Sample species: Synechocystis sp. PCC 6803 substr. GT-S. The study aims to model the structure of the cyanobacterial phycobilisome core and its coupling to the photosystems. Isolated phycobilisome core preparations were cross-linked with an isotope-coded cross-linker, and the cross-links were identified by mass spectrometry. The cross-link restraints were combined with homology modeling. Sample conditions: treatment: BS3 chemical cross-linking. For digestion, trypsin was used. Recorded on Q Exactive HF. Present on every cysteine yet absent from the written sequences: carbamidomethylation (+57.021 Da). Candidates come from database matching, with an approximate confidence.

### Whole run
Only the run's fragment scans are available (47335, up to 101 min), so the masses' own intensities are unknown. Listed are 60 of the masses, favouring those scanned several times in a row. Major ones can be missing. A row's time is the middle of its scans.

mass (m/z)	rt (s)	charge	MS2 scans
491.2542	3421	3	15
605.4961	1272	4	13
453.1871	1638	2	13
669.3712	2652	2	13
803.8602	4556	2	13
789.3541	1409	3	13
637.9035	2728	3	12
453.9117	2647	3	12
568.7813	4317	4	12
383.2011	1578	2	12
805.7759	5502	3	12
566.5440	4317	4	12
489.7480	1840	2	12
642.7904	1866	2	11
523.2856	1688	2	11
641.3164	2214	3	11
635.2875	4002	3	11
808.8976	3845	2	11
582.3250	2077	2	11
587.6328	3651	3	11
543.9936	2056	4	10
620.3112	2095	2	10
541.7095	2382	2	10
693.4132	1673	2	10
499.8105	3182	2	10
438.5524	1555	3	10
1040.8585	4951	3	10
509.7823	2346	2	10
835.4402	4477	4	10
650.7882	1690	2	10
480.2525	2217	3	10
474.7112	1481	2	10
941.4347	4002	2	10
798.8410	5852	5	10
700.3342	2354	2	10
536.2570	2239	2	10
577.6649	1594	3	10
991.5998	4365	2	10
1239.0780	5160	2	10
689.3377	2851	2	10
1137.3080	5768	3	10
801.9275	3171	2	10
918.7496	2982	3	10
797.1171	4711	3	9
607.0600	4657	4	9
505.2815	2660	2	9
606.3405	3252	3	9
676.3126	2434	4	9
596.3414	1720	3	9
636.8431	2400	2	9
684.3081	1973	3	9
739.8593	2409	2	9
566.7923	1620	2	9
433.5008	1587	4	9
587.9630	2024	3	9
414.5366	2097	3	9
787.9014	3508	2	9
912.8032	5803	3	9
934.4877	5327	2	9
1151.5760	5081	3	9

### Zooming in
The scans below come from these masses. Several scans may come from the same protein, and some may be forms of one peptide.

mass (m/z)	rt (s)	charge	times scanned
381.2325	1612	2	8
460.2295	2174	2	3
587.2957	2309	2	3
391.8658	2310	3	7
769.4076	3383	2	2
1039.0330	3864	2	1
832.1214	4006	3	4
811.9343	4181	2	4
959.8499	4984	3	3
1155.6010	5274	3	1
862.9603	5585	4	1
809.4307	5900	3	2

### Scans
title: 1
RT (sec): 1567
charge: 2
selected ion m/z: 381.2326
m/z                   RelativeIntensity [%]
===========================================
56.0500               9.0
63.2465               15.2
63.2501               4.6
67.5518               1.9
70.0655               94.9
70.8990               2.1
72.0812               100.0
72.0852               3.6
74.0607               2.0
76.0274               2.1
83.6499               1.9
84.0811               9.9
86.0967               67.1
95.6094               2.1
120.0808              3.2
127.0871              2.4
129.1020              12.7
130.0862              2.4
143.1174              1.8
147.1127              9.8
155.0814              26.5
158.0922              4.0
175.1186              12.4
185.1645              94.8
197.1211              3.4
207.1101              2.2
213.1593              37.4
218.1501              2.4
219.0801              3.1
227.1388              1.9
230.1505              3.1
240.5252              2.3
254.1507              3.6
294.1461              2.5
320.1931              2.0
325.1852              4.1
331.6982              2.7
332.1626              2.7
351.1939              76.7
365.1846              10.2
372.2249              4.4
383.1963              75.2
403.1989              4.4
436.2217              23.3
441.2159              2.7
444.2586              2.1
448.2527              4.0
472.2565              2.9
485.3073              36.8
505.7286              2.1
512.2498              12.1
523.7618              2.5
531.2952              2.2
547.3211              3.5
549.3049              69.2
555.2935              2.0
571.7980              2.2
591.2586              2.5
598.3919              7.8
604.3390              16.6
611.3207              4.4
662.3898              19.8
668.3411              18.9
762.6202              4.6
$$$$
Candidates:
  VLLAM[Oxidation]AK: 0.95
Peak annotations: 72.08 V immonium, 84.08 K-NH3 immonium, 86.10 L/I immonium, 129.10 y1-H2O, 130.09 y1-NH3, 147.11 y1, 185.16 a2, 213.16 b2, 218.15 y2, 219.08 internal-AM[Oxidation], 331.70 y6²⁺, 332.16 internal-LAM[Oxidation], 365.18 y3, 372.22 precursor-H2O²⁺, 403.20 internal-LAM[Oxidation]A, 436.22 y4, 485.31 y5-CH4SO, 549.30 y5, 598.39 y6-CH4SO, 662.39 y6

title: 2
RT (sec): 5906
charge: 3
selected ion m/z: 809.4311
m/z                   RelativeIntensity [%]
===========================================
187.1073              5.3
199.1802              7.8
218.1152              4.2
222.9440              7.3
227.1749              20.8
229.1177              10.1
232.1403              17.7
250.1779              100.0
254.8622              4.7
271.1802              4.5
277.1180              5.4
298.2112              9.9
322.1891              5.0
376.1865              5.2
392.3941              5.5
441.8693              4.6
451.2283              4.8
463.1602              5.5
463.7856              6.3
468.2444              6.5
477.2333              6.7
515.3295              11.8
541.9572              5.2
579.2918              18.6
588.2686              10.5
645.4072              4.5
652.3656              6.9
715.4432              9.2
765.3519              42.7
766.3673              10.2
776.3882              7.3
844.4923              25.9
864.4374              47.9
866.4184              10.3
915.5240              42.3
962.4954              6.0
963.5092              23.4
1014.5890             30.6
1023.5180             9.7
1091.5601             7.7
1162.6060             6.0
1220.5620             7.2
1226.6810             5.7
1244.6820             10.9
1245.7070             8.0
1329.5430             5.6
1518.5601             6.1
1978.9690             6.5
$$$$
Candidates:
  LLAPEQILQEEAQVVWQEFR: 0.99
Peak annotations: 199.18 a2, 227.17 b2, 298.21 b3, 322.19 y2, 451.23 y3, 468.24 internal-PEQI, 579.29 y4, 652.37 b6, 766.37 y12-NH3²⁺, 864.44 y6, 963.51 y7, 1091.56 y8, 1162.61 y9

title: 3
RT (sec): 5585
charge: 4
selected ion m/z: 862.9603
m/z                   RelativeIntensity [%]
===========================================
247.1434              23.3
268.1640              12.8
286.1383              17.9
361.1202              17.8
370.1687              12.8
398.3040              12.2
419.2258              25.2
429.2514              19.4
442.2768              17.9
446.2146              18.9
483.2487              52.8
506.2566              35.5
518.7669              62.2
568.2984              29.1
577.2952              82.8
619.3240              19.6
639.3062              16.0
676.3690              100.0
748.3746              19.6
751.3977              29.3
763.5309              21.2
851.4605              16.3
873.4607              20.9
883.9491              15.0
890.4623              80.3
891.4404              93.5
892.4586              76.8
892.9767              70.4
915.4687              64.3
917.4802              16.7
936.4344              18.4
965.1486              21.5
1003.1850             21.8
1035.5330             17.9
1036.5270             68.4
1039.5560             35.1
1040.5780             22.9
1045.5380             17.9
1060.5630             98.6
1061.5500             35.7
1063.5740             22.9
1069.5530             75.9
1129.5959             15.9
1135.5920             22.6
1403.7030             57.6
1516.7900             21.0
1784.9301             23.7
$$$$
Candidates:
  AHGGALMIVDAVTSLGATPVAIDDLGLDVVASGSQK: 0.90
Peak annotations: 268.16 internal-PVA, 286.14 internal-VDA, 419.23 y4, 429.25 internal-ALMI, 483.25 b10²⁺, 506.26 y5, 518.77 b11²⁺, 568.30 b12²⁺, 577.30 y6, 676.37 y7, 751.40 b8, 890.46 y9, 1036.53 b11, 1060.56 y11, 1063.57 y22²⁺, 1135.59 b12, 1403.70 y14, 1516.79 y15

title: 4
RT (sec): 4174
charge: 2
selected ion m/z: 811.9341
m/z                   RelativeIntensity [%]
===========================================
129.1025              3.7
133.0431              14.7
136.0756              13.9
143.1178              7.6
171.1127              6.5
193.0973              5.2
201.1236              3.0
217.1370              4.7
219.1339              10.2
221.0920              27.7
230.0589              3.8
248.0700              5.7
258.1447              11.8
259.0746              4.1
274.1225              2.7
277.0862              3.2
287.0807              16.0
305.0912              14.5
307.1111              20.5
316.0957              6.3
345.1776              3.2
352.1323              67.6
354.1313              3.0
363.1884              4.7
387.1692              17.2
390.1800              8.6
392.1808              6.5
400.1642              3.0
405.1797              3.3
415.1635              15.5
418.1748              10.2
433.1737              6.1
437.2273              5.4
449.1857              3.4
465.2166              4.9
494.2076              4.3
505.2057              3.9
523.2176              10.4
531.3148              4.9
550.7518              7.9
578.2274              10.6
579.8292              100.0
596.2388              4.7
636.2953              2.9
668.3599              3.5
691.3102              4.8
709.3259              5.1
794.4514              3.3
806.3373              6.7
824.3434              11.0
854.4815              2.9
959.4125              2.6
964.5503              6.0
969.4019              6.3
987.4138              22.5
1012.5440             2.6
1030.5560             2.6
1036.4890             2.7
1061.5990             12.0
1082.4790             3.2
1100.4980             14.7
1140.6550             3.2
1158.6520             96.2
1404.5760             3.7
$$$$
Candidates:
  GYMIPPGLGFVSVSAK: 0.90
Peak annotations: 129.10 y1-H2O, 136.08 Y immonium, 143.12 internal-GL-CO, 171.11 internal-GL, 193.10 a2, 201.12 y2-NH3, 221.09 b2, 258.14 internal-VSA, 345.18 internal-SVSA, 352.13 b3, 465.22 b4, 579.83 y12²⁺, 964.55 y10, 1061.60 y11, 1158.65 y12
Apparently also in the isolation window: EM[Oxidation]GVYLDYICSGLS, 2+, precursor 811.86. Ions: 219.13 y2, 277.09 b2, 363.19 y4, 433.17 b4, 523.22 y5, 596.24 b5, 709.33 b6, 987.41 b8, 1100.50 b9, 1404.58 b12

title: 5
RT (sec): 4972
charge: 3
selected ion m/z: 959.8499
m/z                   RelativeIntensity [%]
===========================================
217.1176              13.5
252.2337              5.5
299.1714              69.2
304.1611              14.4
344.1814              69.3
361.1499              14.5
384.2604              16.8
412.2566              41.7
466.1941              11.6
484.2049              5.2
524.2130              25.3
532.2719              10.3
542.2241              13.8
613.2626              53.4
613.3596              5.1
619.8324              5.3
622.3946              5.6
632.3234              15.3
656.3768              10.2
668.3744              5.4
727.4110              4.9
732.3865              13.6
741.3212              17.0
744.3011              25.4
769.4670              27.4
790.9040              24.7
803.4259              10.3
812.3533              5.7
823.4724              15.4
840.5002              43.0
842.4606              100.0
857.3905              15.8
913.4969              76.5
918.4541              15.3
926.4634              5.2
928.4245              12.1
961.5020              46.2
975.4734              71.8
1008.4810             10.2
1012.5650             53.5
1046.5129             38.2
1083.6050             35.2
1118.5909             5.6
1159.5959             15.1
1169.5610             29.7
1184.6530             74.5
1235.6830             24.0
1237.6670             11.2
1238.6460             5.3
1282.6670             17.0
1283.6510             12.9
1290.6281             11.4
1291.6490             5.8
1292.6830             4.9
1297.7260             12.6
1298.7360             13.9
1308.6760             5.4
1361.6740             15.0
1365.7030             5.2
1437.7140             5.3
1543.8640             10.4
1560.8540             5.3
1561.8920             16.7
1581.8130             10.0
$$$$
Candidates:
  ALNLPLFAPDNAASNAITAVAPLGVEAEK: 0.99
Peak annotations: 299.17 b3, 384.26 a4, 412.26 b4, 622.39 b6, 632.32 y6, 727.41 y7-H2O, 769.47 b7, 823.47 b8-NH3, 840.50 b8, 842.46 y8, 913.50 y9, 1012.57 y10, 1083.61 y11, 1184.65 y12, 1237.67 b12, 1291.65 b13-NH3, 1297.73 y13, 1298.74 y13+i, 1308.68 b13

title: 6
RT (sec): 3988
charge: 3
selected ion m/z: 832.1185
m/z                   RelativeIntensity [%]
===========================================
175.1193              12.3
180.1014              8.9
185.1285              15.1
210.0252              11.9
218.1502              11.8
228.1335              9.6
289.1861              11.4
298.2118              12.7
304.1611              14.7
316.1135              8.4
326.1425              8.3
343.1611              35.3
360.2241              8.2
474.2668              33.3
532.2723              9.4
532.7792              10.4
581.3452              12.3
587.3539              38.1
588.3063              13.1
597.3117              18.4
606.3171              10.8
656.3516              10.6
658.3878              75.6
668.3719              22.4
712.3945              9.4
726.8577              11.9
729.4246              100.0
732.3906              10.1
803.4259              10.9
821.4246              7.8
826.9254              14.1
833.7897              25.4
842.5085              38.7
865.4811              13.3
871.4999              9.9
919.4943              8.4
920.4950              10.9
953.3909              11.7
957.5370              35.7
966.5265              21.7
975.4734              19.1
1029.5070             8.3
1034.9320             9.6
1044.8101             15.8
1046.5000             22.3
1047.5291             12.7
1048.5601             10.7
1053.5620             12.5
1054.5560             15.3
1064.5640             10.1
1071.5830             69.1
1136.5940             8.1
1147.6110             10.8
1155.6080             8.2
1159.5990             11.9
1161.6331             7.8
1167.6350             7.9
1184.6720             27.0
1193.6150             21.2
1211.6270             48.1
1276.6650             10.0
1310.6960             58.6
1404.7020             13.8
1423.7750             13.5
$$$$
Candidates:
  ALIITHSETSTGVLNDLAAINAAAK: 0.99
Peak annotations: 185.13 b2, 218.15 y2, 228.13 internal-LN, 289.19 y3, 298.21 b3, 343.16 internal-LND, 360.22 y4, 474.27 y5, 587.35 y6, 597.31 b12-H2O²⁺, 606.32 b12²⁺, 658.39 y7, 712.39 b14²⁺, 729.42 y8, 826.93 b16²⁺, 842.51 y9, 865.48 b8, 957.54 y10, 966.53 b9, 1053.56 b10, 1054.56 y11-NH3, 1071.58 y11, 1136.59 b11-H2O, 1167.64 y12-NH3, 1184.67 y12, 1193.62 b12-H2O, 1211.63 b12, 1310.70 b13, 1423.78 b14

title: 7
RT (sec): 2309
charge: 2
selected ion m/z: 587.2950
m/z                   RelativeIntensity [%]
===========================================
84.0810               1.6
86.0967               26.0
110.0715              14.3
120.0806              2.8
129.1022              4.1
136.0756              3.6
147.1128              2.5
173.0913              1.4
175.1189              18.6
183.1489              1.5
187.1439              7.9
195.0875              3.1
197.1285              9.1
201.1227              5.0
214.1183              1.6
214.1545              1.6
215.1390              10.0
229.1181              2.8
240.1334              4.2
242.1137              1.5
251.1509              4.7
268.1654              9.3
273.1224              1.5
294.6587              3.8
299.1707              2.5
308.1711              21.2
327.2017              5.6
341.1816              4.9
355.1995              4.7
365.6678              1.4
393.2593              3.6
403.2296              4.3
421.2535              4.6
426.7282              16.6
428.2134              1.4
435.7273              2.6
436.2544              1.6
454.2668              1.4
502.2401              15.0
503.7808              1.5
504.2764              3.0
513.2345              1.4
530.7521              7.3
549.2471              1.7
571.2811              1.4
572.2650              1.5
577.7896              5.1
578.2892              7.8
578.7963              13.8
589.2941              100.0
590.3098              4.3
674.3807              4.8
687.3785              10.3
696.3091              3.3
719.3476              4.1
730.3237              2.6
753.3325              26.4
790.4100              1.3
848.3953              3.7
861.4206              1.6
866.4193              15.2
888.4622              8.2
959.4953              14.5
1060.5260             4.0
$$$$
Candidates:
  IGHLGFVCDR: 0.99
Peak annotations: 86.10 L/I immonium, 110.07 H immonium, 120.08 F immonium, 175.12 y1, 273.12 y2-NH3, 308.17 b3, 393.26 a4, 421.25 b4, 502.24 y8²⁺, 530.75 y9²⁺, 549.25 y4, 578.29 precursor-H2O²⁺, 696.31 y5, 753.33 y6, 848.40 y7-H2O, 866.42 y7

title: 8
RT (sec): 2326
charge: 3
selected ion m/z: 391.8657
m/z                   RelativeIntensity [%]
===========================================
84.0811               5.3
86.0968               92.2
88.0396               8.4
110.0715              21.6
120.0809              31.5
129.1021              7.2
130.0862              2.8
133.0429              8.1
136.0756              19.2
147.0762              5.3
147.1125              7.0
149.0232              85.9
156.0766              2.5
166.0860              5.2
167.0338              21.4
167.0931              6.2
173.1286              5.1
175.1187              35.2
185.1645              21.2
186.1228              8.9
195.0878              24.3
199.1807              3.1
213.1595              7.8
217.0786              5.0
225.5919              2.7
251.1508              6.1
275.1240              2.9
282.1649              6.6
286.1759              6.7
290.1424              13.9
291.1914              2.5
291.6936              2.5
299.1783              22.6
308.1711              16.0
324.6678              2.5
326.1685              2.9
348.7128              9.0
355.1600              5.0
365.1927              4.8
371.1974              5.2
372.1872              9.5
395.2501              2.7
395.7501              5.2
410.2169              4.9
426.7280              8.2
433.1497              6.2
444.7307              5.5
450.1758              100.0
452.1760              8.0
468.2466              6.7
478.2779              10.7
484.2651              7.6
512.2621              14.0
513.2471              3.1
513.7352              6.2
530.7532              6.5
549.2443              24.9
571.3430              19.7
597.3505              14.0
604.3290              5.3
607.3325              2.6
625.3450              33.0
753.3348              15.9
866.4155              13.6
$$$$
Same neutral mass as scan 7, in a different charge state and at about the same time. Shared peaks include that scan's b3, y1, y4, y6, y7 and y9²⁺.
Candidates:
  IGHLGFVCDR: 0.99
Peak annotations: 86.10 L/I immonium, 88.04 D immonium, 110.07 H immonium, 120.08 F immonium, 133.04 C(cam) immonium, 167.09 internal-GH-CO, 175.12 y1, 195.09 internal-GH, 217.08 y3-NH3²⁺, 225.59 y3²⁺, 251.15 internal-HL, 275.12 y4²⁺, 290.14 y2, 308.17 b3, 365.19 internal-GHLG, 433.15 y3-NH3, 450.18 y3, 478.28 b5, 530.75 y9²⁺, 549.24 y4, 597.35 a6, 607.33 b6-H2O, 625.35 b6, 753.33 y6, 866.42 y7

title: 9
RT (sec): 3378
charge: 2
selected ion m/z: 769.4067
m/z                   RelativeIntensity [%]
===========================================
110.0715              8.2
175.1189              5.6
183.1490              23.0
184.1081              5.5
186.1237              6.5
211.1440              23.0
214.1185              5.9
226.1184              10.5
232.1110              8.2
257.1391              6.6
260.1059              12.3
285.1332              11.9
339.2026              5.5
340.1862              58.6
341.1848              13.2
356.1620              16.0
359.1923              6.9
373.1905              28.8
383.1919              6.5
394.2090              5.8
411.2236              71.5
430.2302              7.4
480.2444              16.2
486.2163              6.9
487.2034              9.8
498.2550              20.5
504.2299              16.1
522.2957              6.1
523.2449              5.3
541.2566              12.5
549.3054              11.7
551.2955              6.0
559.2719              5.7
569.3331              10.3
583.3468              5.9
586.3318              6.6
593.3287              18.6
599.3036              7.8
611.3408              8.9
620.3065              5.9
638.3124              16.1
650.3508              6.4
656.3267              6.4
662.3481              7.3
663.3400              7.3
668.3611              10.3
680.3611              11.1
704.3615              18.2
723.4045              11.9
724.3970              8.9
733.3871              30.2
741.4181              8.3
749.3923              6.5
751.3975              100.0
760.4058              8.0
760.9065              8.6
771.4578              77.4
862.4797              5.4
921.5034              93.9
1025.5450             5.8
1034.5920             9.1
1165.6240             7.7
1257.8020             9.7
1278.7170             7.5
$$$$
Candidates:
  QMLMIPGPTPVPEK: 0.90
Peak annotations: 232.11 a2, 260.11 b2, 356.16 b3-NH3, 373.19 b3, 486.22 b4-H2O, 487.20 b4-NH3, 504.23 b4, 549.31 internal-PGPTPV, 569.33 y5, 599.30 b5-H2O, 760.41 precursor-H2O²⁺, 760.91 precursor-NH3²⁺, 921.50 y9, 1034.59 y10, 1165.62 b11, 1278.72 y12

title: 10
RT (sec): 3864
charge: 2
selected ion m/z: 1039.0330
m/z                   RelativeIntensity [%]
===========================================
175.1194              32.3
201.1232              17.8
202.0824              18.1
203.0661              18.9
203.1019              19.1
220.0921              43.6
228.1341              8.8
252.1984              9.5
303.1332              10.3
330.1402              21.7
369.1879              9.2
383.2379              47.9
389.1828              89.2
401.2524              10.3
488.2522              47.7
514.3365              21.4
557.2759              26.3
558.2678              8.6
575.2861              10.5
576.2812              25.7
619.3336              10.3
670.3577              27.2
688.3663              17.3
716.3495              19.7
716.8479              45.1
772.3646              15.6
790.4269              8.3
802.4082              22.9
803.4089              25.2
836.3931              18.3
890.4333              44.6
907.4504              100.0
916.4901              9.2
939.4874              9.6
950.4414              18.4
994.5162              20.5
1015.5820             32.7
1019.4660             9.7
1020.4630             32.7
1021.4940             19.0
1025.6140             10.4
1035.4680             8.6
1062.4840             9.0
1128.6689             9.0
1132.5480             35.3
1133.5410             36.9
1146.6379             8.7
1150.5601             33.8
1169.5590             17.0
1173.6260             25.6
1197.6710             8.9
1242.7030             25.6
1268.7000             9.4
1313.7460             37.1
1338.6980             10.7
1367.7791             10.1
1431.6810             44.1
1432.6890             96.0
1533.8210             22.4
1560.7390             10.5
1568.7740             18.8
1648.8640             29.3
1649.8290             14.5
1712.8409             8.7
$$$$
Candidates:
  SNQVDGYANLSEVQQALIK: 0.90
Peak annotations: 202.08 b2, 330.14 b3, 1015.58 y9, 1062.48 b10, 1128.67 y10, 1242.70 y11, 1313.75 y12, 1533.82 y14, 1648.86 y15

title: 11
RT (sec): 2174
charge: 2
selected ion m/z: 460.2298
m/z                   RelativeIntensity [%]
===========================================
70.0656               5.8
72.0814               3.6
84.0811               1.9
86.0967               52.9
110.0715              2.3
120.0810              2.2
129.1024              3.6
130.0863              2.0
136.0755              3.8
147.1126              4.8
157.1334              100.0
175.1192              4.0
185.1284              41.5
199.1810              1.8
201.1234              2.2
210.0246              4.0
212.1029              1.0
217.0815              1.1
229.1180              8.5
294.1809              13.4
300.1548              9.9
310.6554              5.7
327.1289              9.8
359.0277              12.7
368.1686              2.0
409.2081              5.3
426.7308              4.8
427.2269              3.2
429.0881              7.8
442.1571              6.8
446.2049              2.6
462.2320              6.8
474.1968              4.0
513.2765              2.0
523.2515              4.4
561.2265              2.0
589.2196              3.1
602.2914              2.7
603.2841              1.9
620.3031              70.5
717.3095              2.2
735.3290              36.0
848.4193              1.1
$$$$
Candidates:
  ALDPNDFK: 0.99
Peak annotations: 70.07 P immonium, 84.08 K-NH3 immonium, 86.10 L/I immonium, 120.08 F immonium, 129.10 y1-H2O, 130.09 y1-NH3, 147.11 y1, 157.13 a2, 185.13 b2, 201.12 internal-LD-CO, 212.10 internal-PN, 229.12 internal-LD, 294.18 y2, 300.15 b3, 310.66 y5²⁺, 327.13 internal-DPN, 368.17 y6²⁺, 409.21 y3, 442.16 internal-DPND, 474.20 internal-PNDF, 523.25 y4, 602.29 y5-H2O, 620.30 y5, 735.33 y6, 848.42 y7

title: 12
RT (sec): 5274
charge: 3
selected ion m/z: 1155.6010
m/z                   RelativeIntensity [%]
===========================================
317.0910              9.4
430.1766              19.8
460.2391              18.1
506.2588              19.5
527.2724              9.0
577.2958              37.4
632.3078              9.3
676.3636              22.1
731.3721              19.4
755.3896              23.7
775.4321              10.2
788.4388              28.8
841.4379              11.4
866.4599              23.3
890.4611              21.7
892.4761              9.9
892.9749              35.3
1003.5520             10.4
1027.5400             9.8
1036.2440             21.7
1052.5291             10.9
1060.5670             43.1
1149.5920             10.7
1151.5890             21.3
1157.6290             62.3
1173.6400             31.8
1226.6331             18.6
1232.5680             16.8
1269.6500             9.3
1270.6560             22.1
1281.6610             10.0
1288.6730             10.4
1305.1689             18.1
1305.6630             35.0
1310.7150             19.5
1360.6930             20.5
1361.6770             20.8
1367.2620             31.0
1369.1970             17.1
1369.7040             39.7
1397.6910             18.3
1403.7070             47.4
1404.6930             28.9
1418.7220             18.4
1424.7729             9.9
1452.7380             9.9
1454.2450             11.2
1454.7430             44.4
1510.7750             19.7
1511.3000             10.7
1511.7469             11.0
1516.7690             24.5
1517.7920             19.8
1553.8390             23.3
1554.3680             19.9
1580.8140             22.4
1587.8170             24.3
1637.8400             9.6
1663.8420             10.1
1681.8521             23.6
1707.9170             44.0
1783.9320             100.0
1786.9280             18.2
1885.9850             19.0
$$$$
Relative to scan 3, the neutral mass is about 15.97 Da heavier. Recurring here: scan 3's y5, y6, y7, y9, y11, y14 and y15.
Candidates:
  AHGGALM[Oxidation]IVDAVTSLGATPVAIDDLGLDVVASGSQK: 0.99
Peak annotations: 506.26 y5, 577.30 y6, 676.36 y7, 755.39 b16²⁺, 775.43 y8, 841.44 b18²⁺, 866.46 b9, 890.46 y9, 892.48 y18²⁺, 1003.55 y10, 1052.53 b11, 1060.57 y11, 1149.59 precursor-H2O³⁺, 1151.59 b12, 1157.63 y24²⁺, 1173.64 y12, 1270.66 y13-H2O, 1288.67 y13, 1403.71 y14, 1452.74 b15, 1516.77 y15, 1580.81 b17, 1587.82 y16, 1663.84 b18-H2O, 1681.85 b18, 1783.93 y18

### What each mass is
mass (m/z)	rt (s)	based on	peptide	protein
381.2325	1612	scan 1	VLLAM[Oxidation]AK	Soluble hydrogenase 42 kD subunit (P74281)
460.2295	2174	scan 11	ALDPNDFK	Soluble hydrogenase 42 kD subunit (P74281)
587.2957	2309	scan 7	IGHLGFVCDR	Soluble hydrogenase 42 kD subunit (P74281)
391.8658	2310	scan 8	IGHLGFVCDR	Soluble hydrogenase 42 kD subunit (P74281)
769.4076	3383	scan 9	QMLMIPGPTPVPEK	Soluble hydrogenase 42 kD subunit (P74281)
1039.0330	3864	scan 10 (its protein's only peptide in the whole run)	SNQVDGYANLSEVQQALIK	sppA (rests on one peptide)
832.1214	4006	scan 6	ALIITHSETSTGVLNDLAAINAAAK	Soluble hydrogenase 42 kD subunit (P74281)
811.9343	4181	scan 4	GYMIPPGLGFVSVSAK	Soluble hydrogenase 42 kD subunit (P74281)
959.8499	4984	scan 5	ALNLPLFAPDNAASNAITAVAPLGVEAEK	Soluble hydrogenase 42 kD subunit (P74281)
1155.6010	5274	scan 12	AHGGALM[Oxidation]IVDAVTSLGATPVAIDDLGLDVVASGSQK	Soluble hydrogenase 42 kD subunit (P74281)
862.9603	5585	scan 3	AHGGALMIVDAVTSLGATPVAIDDLGLDVVASGSQK	Soluble hydrogenase 42 kD subunit (P74281)
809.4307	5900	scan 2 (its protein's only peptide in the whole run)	LLAPEQILQEEAQVVWQEFR	Sll0051 protein (Q55162) (rests on one peptide)

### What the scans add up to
- Scans 1, 3, 4, 5, 6, 7, 8, 9, 11 and 12: 8 peptides of Soluble hydrogenase 42 kD subunit (sll1559, P74281). These scans cover residues 5-25, 114-121, 134-210, 283-311 and 338-347 of its 384 residues.